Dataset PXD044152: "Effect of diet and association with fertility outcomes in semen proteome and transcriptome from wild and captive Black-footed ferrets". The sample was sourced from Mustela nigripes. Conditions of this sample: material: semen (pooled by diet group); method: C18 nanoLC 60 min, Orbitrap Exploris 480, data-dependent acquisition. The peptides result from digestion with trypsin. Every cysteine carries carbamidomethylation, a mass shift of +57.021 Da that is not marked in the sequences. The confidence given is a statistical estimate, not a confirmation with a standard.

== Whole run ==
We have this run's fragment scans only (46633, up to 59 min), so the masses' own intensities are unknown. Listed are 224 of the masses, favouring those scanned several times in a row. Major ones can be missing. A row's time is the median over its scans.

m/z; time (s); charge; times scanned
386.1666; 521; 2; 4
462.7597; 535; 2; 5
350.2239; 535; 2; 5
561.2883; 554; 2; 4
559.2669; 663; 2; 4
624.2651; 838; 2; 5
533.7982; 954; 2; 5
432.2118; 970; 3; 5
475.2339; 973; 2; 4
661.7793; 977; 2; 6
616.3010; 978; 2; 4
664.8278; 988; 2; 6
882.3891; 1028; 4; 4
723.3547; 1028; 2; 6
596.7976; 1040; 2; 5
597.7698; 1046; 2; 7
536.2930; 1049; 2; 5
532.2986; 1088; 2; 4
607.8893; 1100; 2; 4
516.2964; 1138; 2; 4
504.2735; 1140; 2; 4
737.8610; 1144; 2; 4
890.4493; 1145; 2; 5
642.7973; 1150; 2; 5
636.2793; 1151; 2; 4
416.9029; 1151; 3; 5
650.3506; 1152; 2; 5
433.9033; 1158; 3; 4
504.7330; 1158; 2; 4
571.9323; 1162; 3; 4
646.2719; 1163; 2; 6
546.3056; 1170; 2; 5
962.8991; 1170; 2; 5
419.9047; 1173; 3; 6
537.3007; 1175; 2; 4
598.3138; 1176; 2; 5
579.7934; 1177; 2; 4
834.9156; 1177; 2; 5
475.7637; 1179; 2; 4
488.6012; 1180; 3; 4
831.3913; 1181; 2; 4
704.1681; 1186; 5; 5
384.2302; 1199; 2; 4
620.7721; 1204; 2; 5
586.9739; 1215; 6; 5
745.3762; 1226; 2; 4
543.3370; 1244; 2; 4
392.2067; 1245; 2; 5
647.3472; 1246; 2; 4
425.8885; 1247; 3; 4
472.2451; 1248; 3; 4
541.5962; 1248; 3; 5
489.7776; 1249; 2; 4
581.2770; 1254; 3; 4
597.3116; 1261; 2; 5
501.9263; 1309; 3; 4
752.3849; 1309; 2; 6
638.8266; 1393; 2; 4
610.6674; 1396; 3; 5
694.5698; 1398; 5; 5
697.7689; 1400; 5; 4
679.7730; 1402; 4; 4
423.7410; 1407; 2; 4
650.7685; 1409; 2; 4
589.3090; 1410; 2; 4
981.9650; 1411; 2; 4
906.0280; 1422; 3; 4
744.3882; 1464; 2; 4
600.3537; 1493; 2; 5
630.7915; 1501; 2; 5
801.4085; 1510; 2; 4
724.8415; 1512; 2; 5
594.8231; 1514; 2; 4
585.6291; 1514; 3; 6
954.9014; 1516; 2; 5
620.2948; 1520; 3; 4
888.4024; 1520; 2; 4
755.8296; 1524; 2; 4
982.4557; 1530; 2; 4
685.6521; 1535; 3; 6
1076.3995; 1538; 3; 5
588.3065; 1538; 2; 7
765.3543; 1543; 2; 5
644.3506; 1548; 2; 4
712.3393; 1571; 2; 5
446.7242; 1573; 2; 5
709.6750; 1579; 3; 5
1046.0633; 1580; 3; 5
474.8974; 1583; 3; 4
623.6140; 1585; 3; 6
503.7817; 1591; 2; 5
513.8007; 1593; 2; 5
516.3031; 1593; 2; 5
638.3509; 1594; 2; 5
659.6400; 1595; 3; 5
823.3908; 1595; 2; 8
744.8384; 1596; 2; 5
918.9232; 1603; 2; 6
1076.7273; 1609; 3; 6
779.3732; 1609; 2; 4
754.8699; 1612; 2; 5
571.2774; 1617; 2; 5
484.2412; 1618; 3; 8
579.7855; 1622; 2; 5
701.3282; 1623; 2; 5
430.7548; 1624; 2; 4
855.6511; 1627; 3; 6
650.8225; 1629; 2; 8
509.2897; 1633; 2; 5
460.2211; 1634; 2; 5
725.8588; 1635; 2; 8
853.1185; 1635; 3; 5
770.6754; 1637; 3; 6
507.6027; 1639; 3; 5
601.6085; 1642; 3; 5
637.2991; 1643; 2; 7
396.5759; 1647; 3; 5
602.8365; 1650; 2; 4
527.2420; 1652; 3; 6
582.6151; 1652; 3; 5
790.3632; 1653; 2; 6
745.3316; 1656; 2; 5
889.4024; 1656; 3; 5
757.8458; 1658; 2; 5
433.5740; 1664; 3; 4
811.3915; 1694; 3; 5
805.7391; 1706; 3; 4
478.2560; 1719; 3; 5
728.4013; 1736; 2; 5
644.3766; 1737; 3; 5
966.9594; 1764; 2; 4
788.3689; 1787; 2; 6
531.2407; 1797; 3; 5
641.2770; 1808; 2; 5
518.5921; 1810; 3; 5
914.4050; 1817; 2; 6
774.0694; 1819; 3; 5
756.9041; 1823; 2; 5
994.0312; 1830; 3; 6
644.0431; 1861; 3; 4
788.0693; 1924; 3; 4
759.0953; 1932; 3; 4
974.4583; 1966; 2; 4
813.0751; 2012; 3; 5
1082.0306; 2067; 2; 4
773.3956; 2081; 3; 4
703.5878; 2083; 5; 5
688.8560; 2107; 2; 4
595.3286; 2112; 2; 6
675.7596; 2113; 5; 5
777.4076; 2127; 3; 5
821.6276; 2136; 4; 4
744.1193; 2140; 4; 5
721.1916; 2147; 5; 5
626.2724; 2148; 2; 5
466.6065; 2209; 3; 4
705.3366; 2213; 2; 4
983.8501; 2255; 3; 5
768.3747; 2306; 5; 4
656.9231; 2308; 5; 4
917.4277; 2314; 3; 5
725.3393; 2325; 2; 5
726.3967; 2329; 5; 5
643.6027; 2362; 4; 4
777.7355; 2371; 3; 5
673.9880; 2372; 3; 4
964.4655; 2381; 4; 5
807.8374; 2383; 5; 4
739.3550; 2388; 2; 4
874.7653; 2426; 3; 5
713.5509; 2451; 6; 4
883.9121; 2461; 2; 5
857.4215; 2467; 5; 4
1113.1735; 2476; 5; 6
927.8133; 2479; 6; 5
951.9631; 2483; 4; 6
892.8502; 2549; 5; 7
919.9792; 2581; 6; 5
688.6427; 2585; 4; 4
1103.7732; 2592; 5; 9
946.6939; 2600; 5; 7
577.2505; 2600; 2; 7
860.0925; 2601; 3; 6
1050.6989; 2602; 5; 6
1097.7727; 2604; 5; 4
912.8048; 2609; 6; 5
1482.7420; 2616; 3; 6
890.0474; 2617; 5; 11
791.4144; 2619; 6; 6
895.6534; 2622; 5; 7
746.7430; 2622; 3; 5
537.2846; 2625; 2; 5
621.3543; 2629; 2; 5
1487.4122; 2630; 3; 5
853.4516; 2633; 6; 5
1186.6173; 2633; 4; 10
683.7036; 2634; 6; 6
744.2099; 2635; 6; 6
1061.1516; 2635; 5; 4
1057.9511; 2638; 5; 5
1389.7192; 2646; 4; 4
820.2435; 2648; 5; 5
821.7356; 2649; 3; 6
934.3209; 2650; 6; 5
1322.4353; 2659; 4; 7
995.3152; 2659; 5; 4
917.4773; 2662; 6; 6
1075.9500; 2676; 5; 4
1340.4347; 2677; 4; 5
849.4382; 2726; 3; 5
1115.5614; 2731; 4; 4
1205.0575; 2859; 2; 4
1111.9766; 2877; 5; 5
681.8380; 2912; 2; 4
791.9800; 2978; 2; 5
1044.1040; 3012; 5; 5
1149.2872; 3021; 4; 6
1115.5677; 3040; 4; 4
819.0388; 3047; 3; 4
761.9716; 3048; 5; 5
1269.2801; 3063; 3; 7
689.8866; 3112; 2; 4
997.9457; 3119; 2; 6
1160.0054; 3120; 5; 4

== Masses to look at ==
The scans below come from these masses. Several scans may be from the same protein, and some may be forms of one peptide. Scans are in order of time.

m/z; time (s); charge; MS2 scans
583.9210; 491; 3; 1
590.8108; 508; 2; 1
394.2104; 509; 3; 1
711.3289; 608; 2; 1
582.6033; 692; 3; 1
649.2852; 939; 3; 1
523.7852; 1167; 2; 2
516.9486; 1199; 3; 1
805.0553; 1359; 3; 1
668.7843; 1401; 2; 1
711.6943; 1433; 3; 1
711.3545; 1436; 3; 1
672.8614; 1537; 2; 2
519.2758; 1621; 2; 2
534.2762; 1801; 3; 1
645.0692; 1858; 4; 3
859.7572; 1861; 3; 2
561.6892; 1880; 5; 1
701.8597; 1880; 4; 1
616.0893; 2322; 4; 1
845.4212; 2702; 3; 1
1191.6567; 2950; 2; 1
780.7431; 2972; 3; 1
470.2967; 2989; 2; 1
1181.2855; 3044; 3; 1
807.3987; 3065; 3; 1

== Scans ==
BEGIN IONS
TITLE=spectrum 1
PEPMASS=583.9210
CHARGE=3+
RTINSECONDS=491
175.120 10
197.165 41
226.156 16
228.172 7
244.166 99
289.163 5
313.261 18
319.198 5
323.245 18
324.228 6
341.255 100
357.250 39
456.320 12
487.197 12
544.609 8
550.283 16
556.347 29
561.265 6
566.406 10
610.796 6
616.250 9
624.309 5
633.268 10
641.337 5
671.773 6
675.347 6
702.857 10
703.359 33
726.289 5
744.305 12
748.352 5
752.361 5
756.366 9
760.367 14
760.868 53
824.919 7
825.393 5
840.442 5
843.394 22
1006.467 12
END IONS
Assignments:
m/z 843.394: y8
m/z 1006.467: y9
m/z 744.305: b7
m/z 487.197: b5
m/z 616.250: b6
m/z 756.366: y7
m/z 319.198: y3
m/z 641.337: y6
m/z 624.309: y6-NH3
m/z 825.393: y8-H2O
m/z 726.289: b7-H2O
Peptide matches:
1) PATGCEQYSDQGHATK: strong

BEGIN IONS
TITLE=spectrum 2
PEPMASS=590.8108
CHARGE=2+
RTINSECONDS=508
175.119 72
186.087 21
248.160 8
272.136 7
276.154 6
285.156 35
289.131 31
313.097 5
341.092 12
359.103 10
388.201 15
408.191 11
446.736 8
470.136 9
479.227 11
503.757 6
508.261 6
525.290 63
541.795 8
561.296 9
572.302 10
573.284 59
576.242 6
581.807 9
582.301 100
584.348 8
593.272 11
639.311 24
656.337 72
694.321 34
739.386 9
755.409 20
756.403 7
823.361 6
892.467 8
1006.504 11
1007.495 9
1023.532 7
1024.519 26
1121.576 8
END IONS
Assignments:
m/z 582.301: prec-NH3++
m/z 175.119: y1
m/z 656.337: b6
m/z 525.290: y4
m/z 1024.519: y9
m/z 639.311: b6-NH3
m/z 755.409: b7
m/z 1006.504: b9
m/z 739.386: y6
m/z 1007.495: y9-NH3
m/z 581.807: prec-H2O++
m/z 446.736: b8++
m/z 892.467: b8
m/z 272.136: y2-NH3
m/z 503.757: b9++
m/z 508.261: y4-NH3
Peptide matches:
1) RGEVVDVHNR: very strong

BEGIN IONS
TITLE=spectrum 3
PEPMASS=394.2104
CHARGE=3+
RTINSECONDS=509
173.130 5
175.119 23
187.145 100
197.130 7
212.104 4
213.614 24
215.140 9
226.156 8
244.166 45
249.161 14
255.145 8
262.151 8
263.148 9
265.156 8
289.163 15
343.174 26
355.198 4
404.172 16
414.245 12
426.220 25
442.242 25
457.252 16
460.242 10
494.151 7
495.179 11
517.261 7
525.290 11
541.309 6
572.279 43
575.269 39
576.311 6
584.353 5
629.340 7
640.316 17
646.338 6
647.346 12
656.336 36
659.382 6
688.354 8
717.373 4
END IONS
Same neutral mass as scan 2, at another charge and at about the same time. Shared peaks include scan 2's b6, y1 and y4.
Assignments:
m/z 656.336: b6
m/z 343.174: b3
m/z 442.242: b4
m/z 426.220: y3
m/z 213.614: y3++
m/z 175.119: y1
m/z 640.316: y5
m/z 289.163: y2
m/z 414.245: a4
m/z 525.290: y4
m/z 263.148: y4++
m/z 262.151: b5-H2O++
m/z 541.309: b5
Peptide matches:
1) RGEVVDVHNR: very strong

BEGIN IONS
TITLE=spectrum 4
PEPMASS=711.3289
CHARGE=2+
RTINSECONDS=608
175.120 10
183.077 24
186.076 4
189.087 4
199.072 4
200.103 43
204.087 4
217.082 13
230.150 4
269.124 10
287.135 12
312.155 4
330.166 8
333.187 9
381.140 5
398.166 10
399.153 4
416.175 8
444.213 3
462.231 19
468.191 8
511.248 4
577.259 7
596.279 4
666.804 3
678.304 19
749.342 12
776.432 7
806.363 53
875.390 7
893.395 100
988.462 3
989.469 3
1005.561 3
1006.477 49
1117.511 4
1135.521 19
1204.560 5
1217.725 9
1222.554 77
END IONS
Assignments:
m/z 893.395: y9
m/z 1222.554: y12
m/z 806.363: y8
m/z 1006.477: y10
m/z 200.103: b2
m/z 183.077: b2-NH3
m/z 1135.521: y11
m/z 462.231: y4
m/z 678.304: y6
m/z 217.082: int SE
m/z 287.135: b3
m/z 749.342: y7
m/z 398.166: b4-H2O
m/z 269.124: b3-H2O
m/z 175.120: y1
m/z 333.187: y3
m/z 416.175: b4
m/z 330.166: int SEL
m/z 875.390: y9-H2O
m/z 577.259: y5
m/z 1117.511: y11-H2O
m/z 511.248: b5-H2O
m/z 199.072: int SE-H2O
m/z 399.153: b4-NH3
m/z 312.155: int SEL-H2O
m/z 189.087: int SE-CO
m/z 989.469: y10-H2O iso1
m/z 988.462: y10-H2O
m/z 666.804: y13-H2O++
Peptide matches:
1) AQSELSGATDEASR: very strong

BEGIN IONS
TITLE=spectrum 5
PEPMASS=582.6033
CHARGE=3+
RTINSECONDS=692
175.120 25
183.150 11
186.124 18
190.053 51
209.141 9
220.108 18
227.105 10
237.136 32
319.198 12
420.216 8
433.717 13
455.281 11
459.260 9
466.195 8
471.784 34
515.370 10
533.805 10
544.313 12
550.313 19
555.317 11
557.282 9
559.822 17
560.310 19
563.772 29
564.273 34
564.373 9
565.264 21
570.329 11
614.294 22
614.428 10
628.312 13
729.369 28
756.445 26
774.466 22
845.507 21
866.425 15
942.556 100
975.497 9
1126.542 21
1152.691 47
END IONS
Assignments:
m/z 190.053: b1
m/z 564.273: y10++ iso1
m/z 563.772: y10++
m/z 729.369: y7
m/z 175.120: y1
m/z 614.294: y11++
m/z 1126.542: y10
m/z 866.425: y8
m/z 628.312: y6
m/z 433.717: y8++
m/z 557.282: y5
m/z 420.216: y4
Peptide matches:
1) (+42.01)-M(+15.99)ESLTPYHTAHSASR: very strong
Probable co-eluting peptide: VHSSGKPIPACVVLKR (3+), giving b2 237.136, y4 515.370, y6 774.466, y7 845.507, y8 942.556, y10 1152.691

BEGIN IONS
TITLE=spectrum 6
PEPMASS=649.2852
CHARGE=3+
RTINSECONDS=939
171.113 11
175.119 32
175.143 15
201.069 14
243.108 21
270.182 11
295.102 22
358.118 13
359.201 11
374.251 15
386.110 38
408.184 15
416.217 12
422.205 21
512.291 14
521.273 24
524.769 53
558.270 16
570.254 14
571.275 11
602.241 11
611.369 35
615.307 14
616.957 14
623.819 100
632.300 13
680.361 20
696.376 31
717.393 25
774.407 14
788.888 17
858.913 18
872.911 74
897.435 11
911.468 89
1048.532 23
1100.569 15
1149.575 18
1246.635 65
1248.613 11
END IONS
Assignments:
m/z 623.819: y11++
m/z 911.468: y8
m/z 1246.635: y11
m/z 524.769: y9++
m/z 611.369: y5
m/z 175.119: y1
m/z 1048.532: y9
m/z 680.361: y12++
m/z 1149.575: y10
m/z 858.913: y16-H3PO4++
m/z 788.888: y14++
m/z 512.291: y4
m/z 615.307: y11-NH3++
m/z 201.069: b2-H3PO4
m/z 602.241: b6-H3PO4
Peptide matches:
1) MS(+79.97)AGCLPTHGQDVHVTR: very strong

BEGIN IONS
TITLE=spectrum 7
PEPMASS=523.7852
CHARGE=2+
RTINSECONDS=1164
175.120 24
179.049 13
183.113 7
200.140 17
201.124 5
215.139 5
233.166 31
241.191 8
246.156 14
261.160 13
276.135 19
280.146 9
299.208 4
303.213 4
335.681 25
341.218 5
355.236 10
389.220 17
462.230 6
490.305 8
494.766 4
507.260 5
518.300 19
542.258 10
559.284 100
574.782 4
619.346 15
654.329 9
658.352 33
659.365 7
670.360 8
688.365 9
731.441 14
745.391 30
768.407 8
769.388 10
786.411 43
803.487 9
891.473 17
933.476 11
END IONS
Assignments:
m/z 559.284: y5
m/z 786.411: y7
m/z 658.352: y6
m/z 233.166: a2
m/z 175.120: y1
m/z 276.135: int FQ
m/z 389.220: b3
m/z 246.156: y2
m/z 261.160: b2
m/z 933.476: y8
m/z 769.388: y7-NH3
m/z 542.258: y5-NH3
m/z 280.146: y5++
m/z 768.407: y7-H2O
m/z 462.230: y4
Peptide matches:
1) IFQVPSEAR: very strong

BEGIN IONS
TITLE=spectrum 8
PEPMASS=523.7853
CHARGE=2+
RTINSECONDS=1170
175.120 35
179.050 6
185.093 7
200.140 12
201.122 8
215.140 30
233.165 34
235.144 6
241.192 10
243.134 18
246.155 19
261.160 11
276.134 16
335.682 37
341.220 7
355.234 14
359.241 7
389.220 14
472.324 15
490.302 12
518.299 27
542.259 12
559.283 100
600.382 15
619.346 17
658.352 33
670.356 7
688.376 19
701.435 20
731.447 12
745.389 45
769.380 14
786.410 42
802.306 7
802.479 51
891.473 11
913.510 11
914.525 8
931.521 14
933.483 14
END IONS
Same precursor as scan 7 and at about the same time. Shared peaks include that scan's b2, b3, y1, y2, y5, y6, y7 and y8.
Assignments:
m/z 559.283: y5
m/z 786.410: y7
m/z 175.120: y1
m/z 233.165: a2
m/z 658.352: y6
m/z 246.155: y2
m/z 276.134: int FQ
m/z 933.483: y8
m/z 389.220: b3
m/z 769.380: y7-NH3
m/z 542.259: y5-NH3
m/z 261.160: b2
m/z 185.093: int PS
Peptide matches:
1) IFQVPSEAR: very strong

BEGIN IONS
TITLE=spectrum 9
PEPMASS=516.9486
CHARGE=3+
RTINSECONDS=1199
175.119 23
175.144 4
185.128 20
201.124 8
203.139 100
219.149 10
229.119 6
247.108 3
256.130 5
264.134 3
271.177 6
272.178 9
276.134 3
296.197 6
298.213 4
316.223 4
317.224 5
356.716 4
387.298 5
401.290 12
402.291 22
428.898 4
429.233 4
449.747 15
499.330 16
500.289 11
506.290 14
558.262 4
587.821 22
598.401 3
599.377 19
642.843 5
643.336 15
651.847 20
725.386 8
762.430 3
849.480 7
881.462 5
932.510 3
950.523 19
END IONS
Assignments:
m/z 175.119: y1
m/z 587.821: y10++
m/z 651.847: y11++
m/z 449.747: y8++
m/z 643.336: y11-NH3++
m/z 506.290: y9++
m/z 219.149: a2
m/z 725.386: y12++
m/z 642.843: y11-H2O++
m/z 881.462: y8-NH3
m/z 356.716: y6++
Peptide matches:
1) VFQYLGEQGVRPR: very strong

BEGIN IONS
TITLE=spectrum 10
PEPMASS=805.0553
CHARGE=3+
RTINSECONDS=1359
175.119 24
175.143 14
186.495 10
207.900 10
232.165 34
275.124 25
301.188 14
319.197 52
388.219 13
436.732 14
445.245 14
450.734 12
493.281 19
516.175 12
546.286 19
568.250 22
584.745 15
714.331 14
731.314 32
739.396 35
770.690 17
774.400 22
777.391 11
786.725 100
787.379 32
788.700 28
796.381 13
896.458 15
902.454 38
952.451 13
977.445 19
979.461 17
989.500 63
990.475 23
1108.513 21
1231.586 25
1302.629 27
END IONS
Assignments:
m/z 989.500: y8
m/z 902.454: y7
m/z 787.379: b7-H3PO4
m/z 1302.629: y11
m/z 275.124: b2
m/z 1231.586: y10
m/z 175.119: y1
m/z 774.400: y6
m/z 546.286: y4
m/z 450.734: b8-H3PO4++
Peptide matches:
1) HHLS(+79.97)KSDLLANQSQEVLEER: weak
2) HHLSKS(+79.97)DLLANQSQEVLEER: weak
The fragments leave the site open.

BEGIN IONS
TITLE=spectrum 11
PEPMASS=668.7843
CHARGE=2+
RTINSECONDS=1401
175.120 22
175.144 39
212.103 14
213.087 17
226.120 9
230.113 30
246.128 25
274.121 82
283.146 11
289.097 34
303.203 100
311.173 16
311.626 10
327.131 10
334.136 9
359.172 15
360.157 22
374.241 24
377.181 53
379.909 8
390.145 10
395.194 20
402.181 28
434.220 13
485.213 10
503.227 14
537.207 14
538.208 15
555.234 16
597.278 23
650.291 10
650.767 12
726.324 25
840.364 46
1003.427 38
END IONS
Assignments:
m/z 840.364: y6
m/z 1003.427: y7
m/z 726.324: y5
m/z 597.278: y4
m/z 175.120: y1
m/z 434.220: y3
m/z 334.136: b3
Peptide matches:
1) EGFYNEYMQR: very strong

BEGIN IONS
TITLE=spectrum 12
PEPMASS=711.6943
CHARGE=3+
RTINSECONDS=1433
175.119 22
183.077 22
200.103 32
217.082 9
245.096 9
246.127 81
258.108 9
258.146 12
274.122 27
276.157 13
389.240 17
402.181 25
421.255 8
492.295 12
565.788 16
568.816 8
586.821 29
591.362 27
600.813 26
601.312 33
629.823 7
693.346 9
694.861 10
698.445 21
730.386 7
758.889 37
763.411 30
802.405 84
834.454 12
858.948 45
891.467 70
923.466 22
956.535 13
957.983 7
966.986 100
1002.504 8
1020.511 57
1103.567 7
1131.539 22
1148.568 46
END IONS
Assignments:
m/z 966.986: y18++
m/z 802.405: y15++
m/z 858.948: y16++
m/z 758.889: y14++
m/z 200.103: b2
m/z 586.821: y10++
m/z 175.119: y1
m/z 923.466: y17++
m/z 183.077: b2-NH3
m/z 258.146: int LSG
m/z 694.861: y12++
m/z 730.386: y13++
m/z 957.983: y18-H2O++
Peptide matches:
1) AQSELSGATDEASRAEIQIR picked at isotope +1: strong

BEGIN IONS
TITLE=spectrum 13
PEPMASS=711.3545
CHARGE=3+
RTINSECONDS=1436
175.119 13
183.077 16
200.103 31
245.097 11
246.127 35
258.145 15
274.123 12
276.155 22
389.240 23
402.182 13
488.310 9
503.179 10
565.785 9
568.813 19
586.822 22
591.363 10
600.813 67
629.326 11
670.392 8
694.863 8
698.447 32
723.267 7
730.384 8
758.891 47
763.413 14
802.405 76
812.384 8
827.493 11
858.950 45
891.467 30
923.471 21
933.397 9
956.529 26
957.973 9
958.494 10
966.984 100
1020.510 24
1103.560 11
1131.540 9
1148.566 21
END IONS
Assignments:
m/z 966.984: y18++
m/z 802.405: y15++
m/z 758.891: y14++
m/z 858.950: y16++
m/z 200.103: b2
m/z 586.822: y10++
m/z 923.471: y17++
m/z 183.077: b2-NH3
m/z 258.145: int LSG
m/z 175.119: y1
m/z 957.973: y18-H2O++
m/z 730.384: y13++
m/z 694.863: y12++
Peptide matches:
1) AQSELSGATDEASRAEIQIR: strong
Probable co-eluting peptide: CLQEGAGDVAFVR (2+), giving b2 274.123, b3 402.182, y5 591.363, y7 763.413, y9 891.467, y10 1020.510, y11 1148.566

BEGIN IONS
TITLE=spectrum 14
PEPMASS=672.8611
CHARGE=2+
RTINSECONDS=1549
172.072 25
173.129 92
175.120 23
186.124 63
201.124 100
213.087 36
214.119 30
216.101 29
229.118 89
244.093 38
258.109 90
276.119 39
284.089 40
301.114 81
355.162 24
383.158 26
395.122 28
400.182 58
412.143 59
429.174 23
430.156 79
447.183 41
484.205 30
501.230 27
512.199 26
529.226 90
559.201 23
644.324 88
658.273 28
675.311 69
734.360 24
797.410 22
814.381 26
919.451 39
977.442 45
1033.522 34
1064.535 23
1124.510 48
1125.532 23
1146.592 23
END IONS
Assignments: no ion series assigned
Peptide matches: not identified

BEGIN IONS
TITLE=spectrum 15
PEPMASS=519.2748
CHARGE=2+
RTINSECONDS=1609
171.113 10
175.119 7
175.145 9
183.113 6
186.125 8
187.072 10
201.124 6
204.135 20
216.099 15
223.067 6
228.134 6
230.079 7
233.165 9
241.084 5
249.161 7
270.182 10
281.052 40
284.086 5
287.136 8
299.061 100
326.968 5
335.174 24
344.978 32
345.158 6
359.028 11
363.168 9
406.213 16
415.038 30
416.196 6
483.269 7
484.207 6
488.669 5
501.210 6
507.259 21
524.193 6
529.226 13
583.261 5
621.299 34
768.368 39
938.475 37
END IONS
Assignments:
m/z 768.368: y7
m/z 938.475: y9
m/z 621.299: y6
m/z 335.174: y3
m/z 507.259: y5
m/z 204.135: y2
m/z 406.213: y4
m/z 270.182: b3
m/z 363.168: int FNT
m/z 287.136: int NTA
m/z 186.125: y2-H2O
m/z 345.158: int FNT-H2O
Peptide matches:
1) VGLFNTAMGK: very strong

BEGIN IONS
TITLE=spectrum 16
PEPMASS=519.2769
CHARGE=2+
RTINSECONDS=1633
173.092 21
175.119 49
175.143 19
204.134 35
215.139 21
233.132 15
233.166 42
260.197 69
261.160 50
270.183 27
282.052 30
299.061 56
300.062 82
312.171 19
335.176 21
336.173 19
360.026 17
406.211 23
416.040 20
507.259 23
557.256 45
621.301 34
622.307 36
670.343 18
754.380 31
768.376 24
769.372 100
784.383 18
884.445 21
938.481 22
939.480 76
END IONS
The same precursor as scan 15 and at about the same time. Recurring here: scan 15's b3, y2, y3, y4, y5, y6, y7 and y9.
Assignments:
m/z 204.134: y2
m/z 621.301: y6
m/z 270.183: b3
m/z 768.376: y7
m/z 507.259: y5
m/z 406.211: y4
m/z 938.481: y9
m/z 335.176: y3
Peptide matches:
1) VGLFNTAMGK: very strong

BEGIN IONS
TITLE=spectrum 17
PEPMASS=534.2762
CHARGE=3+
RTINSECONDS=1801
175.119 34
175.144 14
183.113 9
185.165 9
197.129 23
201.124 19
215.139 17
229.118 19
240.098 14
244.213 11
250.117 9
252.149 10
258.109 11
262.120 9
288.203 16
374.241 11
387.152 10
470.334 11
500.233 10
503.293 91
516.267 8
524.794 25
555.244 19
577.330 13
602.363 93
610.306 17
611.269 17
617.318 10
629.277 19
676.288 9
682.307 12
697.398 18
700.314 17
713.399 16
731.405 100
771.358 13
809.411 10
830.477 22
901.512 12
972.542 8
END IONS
Assignments:
m/z 731.405: y6
m/z 602.363: y5
m/z 503.293: y4
m/z 175.119: y1
m/z 830.477: y7
m/z 629.277: b5
m/z 201.124: int VE-CO
m/z 229.118: int VE
m/z 611.269: b5-H2O
m/z 215.139: a2
m/z 700.314: b6
m/z 288.203: y2
m/z 713.399: y6-H2O
m/z 240.098: int EQ-H2O
m/z 771.358: b7
m/z 901.512: y8
m/z 682.307: b6-H2O
m/z 258.109: int EQ
m/z 387.152: int EQE
m/z 500.233: b4
m/z 252.149: y4++
m/z 972.542: y9
Peptide matches:
1) EIEQEAAVEVSQLR: very strong

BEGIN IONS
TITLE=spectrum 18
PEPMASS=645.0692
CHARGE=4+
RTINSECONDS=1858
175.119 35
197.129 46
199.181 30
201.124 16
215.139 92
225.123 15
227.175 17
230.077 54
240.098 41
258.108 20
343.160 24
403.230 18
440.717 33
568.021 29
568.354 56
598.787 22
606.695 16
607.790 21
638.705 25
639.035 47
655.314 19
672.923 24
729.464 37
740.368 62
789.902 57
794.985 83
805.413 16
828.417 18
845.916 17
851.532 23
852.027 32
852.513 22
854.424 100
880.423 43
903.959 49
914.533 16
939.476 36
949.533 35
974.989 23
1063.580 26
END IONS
Assignments:
m/z 854.424: y14++
m/z 215.139: a2
m/z 740.368: y12++
m/z 789.902: y13++
m/z 903.959: y15++
m/z 880.423: y7
m/z 240.098: int EQ-H2O
m/z 939.476: y16++
m/z 175.119: y1
m/z 440.717: y7++
m/z 974.989: y17++
m/z 258.108: int EQ
m/z 655.314: y5
m/z 403.230: y3
m/z 845.916: y14-NH3++
m/z 225.123: b2-H2O
Peptide matches:
1) EIEQEAAVEVSQLRDPQHDLDR: strong

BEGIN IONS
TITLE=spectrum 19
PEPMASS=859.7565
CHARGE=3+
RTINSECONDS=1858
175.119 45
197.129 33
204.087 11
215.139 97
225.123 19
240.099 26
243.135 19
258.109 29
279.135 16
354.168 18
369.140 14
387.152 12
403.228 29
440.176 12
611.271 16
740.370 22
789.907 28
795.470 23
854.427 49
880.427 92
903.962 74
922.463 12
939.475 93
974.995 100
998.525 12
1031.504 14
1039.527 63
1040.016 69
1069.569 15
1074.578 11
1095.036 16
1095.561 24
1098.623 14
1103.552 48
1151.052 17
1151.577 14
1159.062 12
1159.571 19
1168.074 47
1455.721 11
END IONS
The same neutral mass as scan 18, at another charge and at about the same time. Shared peaks include that scan's y3, y7, y12++, y13++, y14++, y15++, y16++ and y17++.
Assignments:
m/z 974.995: y17++
m/z 215.139: a2
m/z 939.475: y16++
m/z 880.427: y7
m/z 903.962: y15++
m/z 1039.527: y18++
m/z 854.427: y14++
m/z 1103.552: y19++
m/z 1168.074: y20++
m/z 175.119: y1
m/z 258.109: int EQ
m/z 403.228: y3
m/z 789.907: y13++
m/z 240.099: int EQ-H2O
m/z 740.370: y12++
m/z 225.123: b2-H2O
m/z 243.135: b2
m/z 1159.571: y20-NH3++
m/z 354.168: b3-H2O
m/z 1095.036: y19-NH3++
m/z 611.271: b5-H2O
m/z 369.140: int EQE-H2O
m/z 1151.577: y9
m/z 1159.062: y20-H2O++
m/z 387.152: int EQE
Peptide matches:
1) EIEQEAAVEVSQLRDPQHDLDR: very strong

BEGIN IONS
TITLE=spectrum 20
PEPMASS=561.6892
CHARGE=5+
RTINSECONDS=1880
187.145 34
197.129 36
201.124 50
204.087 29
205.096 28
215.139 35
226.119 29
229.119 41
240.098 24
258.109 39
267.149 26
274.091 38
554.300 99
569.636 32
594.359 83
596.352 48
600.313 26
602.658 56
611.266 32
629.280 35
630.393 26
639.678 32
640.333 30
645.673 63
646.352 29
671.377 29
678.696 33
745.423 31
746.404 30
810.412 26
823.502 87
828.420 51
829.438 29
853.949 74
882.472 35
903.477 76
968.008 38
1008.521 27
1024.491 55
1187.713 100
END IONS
Against scan 18, the neutral mass is about 227.16 Da heavier. Moved by the same mass, divided by the ion's charge: that scan's y3 to 630.393 (y5 here), y5 to 882.472 (y7 here), y7++ to 554.300 (y9++ here), y12++ to 853.949 (y14++ here), y13++ to 903.477 (y15++ here).
Assignments:
m/z 554.300: y9++
m/z 903.477: y15++
m/z 853.949: y14++
m/z 645.673: y16+++
m/z 602.658: y15+++
m/z 201.124: int VE-CO
m/z 229.119: int VE
m/z 258.109: int EQ
m/z 968.008: y16++
m/z 629.280: b5
m/z 215.139: a2
m/z 882.472: y7
m/z 678.696: y17+++
m/z 569.636: y14+++
m/z 611.266: b5-H2O
m/z 745.423: y6
m/z 746.404: y12++
m/z 226.119: int PQ
m/z 630.393: y5
m/z 240.098: int EQ-H2O
Peptide matches:
1) EIEQEAAVEVSQLRDPQHDLDRVK: strong

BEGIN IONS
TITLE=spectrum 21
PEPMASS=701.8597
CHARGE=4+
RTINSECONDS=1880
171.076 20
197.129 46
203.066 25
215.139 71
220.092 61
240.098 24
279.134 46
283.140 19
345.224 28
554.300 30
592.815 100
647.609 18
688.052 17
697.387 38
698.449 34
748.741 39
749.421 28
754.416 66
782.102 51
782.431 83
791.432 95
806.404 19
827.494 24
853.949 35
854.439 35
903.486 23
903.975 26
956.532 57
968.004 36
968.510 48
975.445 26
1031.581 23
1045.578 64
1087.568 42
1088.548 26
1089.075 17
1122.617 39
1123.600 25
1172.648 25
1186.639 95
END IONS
Same neutral mass as scan 20, in a different charge state and at about the same time. Recurring here: that scan's y9++, y14++, y15++ and y16++.
Assignments:
m/z 215.139: a2
m/z 968.510: y16++ iso1
m/z 968.004: y16++
m/z 853.949: y14++
m/z 554.300: y9++
m/z 903.486: y15++
Peptide matches:
1) EIEQEAAVEVSQLRDPQHDLDRVK: weak

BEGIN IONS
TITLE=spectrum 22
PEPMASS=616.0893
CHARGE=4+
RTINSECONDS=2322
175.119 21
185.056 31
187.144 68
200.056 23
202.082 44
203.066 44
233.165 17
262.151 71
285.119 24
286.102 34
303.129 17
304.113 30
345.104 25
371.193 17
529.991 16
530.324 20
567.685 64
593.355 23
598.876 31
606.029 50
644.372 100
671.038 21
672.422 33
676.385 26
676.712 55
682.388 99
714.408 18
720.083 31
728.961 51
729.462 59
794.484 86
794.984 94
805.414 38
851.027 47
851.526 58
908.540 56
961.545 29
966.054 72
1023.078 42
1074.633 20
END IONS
Assignments: no ion series assigned
Peptide matches: no confident match

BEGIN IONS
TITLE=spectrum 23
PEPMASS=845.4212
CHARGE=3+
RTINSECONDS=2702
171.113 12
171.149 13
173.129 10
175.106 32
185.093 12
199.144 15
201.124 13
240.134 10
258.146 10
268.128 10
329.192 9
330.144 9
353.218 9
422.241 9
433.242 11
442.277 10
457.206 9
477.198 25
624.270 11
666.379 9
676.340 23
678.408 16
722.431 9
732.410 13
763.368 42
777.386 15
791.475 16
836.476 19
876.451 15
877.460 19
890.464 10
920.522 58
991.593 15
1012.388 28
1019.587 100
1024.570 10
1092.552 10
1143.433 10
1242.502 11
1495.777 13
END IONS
Assignments:
m/z 1019.587: b10
m/z 920.522: b9
m/z 175.106: y2
m/z 477.198: int PSYE
m/z 791.475: b8
m/z 991.593: a10
m/z 1495.777: b14
m/z 624.270: int PSYEF
m/z 666.379: int PLNLEV
Peptide matches:
1) KGPAPLNLEVPSYEFTGDDMVVVG: weak

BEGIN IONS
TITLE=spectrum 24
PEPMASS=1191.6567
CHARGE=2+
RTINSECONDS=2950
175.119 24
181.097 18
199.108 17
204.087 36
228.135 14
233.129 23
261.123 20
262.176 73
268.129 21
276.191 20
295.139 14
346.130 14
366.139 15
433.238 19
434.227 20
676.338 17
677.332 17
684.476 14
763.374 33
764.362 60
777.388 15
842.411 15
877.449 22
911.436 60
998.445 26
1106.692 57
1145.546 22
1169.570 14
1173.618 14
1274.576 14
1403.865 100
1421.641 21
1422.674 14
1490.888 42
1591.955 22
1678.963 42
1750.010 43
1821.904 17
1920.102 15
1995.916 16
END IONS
Assignments:
m/z 1403.865: y13
m/z 1106.692: y10
m/z 1750.010: y17
m/z 1678.963: y16
m/z 1490.888: y14
m/z 175.119: y1
m/z 1591.955: y15
m/z 1145.546: b12-H2O
m/z 1920.102: y19
m/z 684.476: y6
m/z 346.130: b3-H2O
Peptide matches:
1) MMTVGIASTSPSLPLPDVLLLAR: strong

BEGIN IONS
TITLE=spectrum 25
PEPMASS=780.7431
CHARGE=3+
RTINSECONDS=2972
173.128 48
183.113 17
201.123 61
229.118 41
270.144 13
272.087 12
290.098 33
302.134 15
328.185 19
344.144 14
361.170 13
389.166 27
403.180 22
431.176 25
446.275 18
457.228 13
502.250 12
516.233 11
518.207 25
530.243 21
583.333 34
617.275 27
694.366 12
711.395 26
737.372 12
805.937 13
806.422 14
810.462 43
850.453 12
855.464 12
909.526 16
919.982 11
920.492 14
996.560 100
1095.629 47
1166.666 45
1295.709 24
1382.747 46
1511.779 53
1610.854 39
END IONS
Assignments:
m/z 996.560: y8
m/z 201.123: b2
m/z 1511.779: y13
m/z 173.128: a2
m/z 1095.629: y9
m/z 1382.747: y12
m/z 1166.666: y10
m/z 810.462: y6
m/z 229.118: int VE
m/z 1610.854: y14
m/z 583.333: y4
m/z 290.098: int SSD
m/z 389.166: int SSDV
m/z 711.395: y5
m/z 431.176: int SDVE
m/z 1295.709: y11
m/z 403.180: b4
m/z 328.185: int VEV
m/z 446.275: y3
m/z 183.113: b2-H2O
m/z 909.526: y7
m/z 302.134: int SDV
m/z 344.144: int DVE
m/z 920.492: y16++ iso1
m/z 805.937: y14++
m/z 457.228: int EVVE
m/z 270.144: b3-H2O
m/z 855.464: y15++
m/z 272.087: int SSD-H2O
m/z 694.366: y5-NH3
m/z 502.250: b5
m/z 919.982: y16++
Peptide matches:
1) ISSDVEVVESEAVSVVQHWLK: very strong

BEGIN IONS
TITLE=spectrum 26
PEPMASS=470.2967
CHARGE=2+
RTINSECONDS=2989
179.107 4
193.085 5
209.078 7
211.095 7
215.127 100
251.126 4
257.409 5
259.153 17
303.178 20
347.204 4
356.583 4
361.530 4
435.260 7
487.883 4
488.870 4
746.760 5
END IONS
Assignments:
m/z 303.178: y2
Peptide matches:
1) GPVVRKQR: weak

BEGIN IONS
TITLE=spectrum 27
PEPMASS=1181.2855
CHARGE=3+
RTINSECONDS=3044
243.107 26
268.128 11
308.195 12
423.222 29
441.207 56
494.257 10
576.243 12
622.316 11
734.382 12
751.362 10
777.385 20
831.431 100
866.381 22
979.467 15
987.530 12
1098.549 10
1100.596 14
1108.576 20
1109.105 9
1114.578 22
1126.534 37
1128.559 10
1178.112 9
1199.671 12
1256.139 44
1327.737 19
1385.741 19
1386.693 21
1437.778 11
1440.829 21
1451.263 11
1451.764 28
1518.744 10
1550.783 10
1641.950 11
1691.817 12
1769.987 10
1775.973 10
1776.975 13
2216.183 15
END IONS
Assignments:
m/z 831.431: y8
m/z 441.207: y4
m/z 423.222: int PPLD
m/z 1451.764: y25-NH3++
m/z 243.107: y2
m/z 1114.578: y29+++
m/z 1440.829: y13
m/z 1108.576: y19++
m/z 1327.737: y12
m/z 2216.183: y19
m/z 1100.596: y10
m/z 1199.671: y11
m/z 987.530: y9
m/z 308.195: int PPL
m/z 576.243: int PYWE
m/z 734.382: y7
m/z 622.316: int PPLDAQ
m/z 1451.263: y25-H2O++
m/z 494.257: int PPLDA
m/z 1769.987: y16
Peptide matches:
1) LSPPLDAQEDLFPYWESIIQVLRPPPVPTHS: strong

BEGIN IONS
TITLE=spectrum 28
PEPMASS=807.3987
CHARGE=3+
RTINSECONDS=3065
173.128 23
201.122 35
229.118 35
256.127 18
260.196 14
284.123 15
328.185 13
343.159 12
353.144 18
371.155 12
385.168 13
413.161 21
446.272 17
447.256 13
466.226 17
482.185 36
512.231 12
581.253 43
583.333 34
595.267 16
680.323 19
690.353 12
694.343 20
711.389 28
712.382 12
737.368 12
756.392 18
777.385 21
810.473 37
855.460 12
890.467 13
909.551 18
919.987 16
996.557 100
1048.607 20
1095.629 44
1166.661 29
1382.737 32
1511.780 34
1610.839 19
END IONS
Against scan 25, the neutral mass is about 79.97 Da heavier. The peaks in common include scan 25's y8, y9, y10, y12, y13, y14, y15++ and y16++.
Assignments:
m/z 996.557: y8
m/z 1095.629: y9
m/z 229.118: int VE
m/z 201.122: b2
m/z 1511.780: y13
m/z 583.333: y4
m/z 1382.737: y12
m/z 1166.661: y10
m/z 711.389: y5
m/z 173.128: a2
m/z 1610.839: y14
m/z 756.392: y13++
m/z 446.272: y3
m/z 919.987: y16++
m/z 260.196: y2
m/z 385.168: b4-H3PO4
m/z 328.185: int VEV
m/z 855.460: y15++
Peptide matches:
1) ISS(+79.97)DVEVVESEAVSVVQHWLK: strong
2) IS(+79.97)SDVEVVESEAVSVVQHWLK: very weak
The fragments leave the site open.

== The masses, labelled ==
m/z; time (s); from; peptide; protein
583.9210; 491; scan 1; PATGCEQYSDQGHATK; LOW QUALITY PROTEIN: protein FAM71A-like (A0A8U0SCX8)
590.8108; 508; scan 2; RGEVVDVHNR; LOW QUALITY PROTEIN: protein FAM71A-like (A0A8U0SCX8)
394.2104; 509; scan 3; RGEVVDVHNR; LOW QUALITY PROTEIN: protein FAM71A-like (A0A8U0SCX8)
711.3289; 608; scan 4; AQSELSGATDEASR; ATP5F1D
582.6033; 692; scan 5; (+42.01)-M(+15.99)ESLTPYHTAHSASR; LOW QUALITY PROTEIN: protein FAM71A-like (A0A8U0SCX8)
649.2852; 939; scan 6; MS(+79.97)AGCLPTHGQDVHVTR; SPATA19
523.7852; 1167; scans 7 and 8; IFQVPSEAR; SPATA19
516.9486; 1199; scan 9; VFQYLGEQGVRPR; PHOSPHO1
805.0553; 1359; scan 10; HHLS(+79.97)KSDLLANQSQEVLEER (site uncertain); SPATA19
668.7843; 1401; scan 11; EGFYNEYMQR; PHOSPHO1
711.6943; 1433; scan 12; AQSELSGATDEASRAEIQIR picked at isotope +1; ATP5F1D
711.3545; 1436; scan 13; AQSELSGATDEASRAEIQIR; ATP5F1D
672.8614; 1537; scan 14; unassigned; -
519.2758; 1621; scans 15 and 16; VGLFNTAMGK; LOW QUALITY PROTEIN: protein FAM71A-like (A0A8U0SCX8)
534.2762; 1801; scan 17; EIEQEAAVEVSQLR; Cytochrome b-c1 complex subunit Rieske, mitochondrial (A0A8U0RX99)
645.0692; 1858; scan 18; EIEQEAAVEVSQLRDPQHDLDR; Cytochrome b-c1 complex subunit Rieske, mitochondrial (A0A8U0RX99)
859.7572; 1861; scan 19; EIEQEAAVEVSQLRDPQHDLDR; Cytochrome b-c1 complex subunit Rieske, mitochondrial (A0A8U0RX99)
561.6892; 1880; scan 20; EIEQEAAVEVSQLRDPQHDLDRVK; Cytochrome b-c1 complex subunit Rieske, mitochondrial (A0A8U0RX99)
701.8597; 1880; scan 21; EIEQEAAVEVSQLRDPQHDLDRVK (uncertain); Cytochrome b-c1 complex subunit Rieske, mitochondrial (A0A8U0RX99), if the peptide is right
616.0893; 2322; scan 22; unassigned; -
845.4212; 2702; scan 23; KGPAPLNLEVPSYEFTGDDMVVVG (uncertain); Cytochrome b-c1 complex subunit Rieske, mitochondrial (A0A8U0RX99), if the peptide is right
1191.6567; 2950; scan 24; MMTVGIASTSPSLPLPDVLLLAR; LOW QUALITY PROTEIN: protein FAM71A-like (A0A8U0SCX8)
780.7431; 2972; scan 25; ISSDVEVVESEAVSVVQHWLK; SPATA19
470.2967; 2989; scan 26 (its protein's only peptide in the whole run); GPVVRKQR (uncertain); GDF5, if the peptide is right (rests on one peptide)
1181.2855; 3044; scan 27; LSPPLDAQEDLFPYWESIIQVLRPPPVPTHS; LOW QUALITY PROTEIN: protein FAM71A-like (A0A8U0SCX8)
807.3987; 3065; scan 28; ISS(+79.97)DVEVVESEAVSVVQHWLK (site uncertain); SPATA19

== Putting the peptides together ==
- Scans 1, 2, 3, 5, 15, 16, 24 and 27: 6 peptides of LOW QUALITY PROTEIN: protein FAM71A-like (LOC123393257, A0A8U0SCX8, Mustela putorius). These scans cover residues 1-25, 54-63, 66-104 and 151-181 of its 550 residues.
- Scans 4, 12 and 13: 2 peptides of ATP synthase F(1) complex subunit delta, mitochondrial (ATP5F1D, M3YB05, Mustela putorius). These scans cover residues 137-156 of its 168 residues.
- Scans 6, 7, 8, 10, 25 and 28: 4 peptides of Spermatogenesis-associated protein 19, mitochondrial (SPATA19, A0A8U0V3R2, Mustela putorius). These scans cover residues 24-44, 58-74, 79-98 and 111-119 of its 154 residues.
- Scans 9 and 11: 2 peptides of Phosphoethanolamine/phosphocholine phosphatase (PHOSPHO1, A0A8U0T0S7, Mustela putorius). These scans cover residues 147-169 of its 349 residues.
- Scans 17, 18, 19 and 20: 3 peptides of Cytochrome b-c1 complex subunit Rieske, mitochondrial (LOC123390965, A0A8U0RX99, Mustela putorius). These scans cover residues 183-206 of its 274 residues. Scans 21 and 23 may belong here too.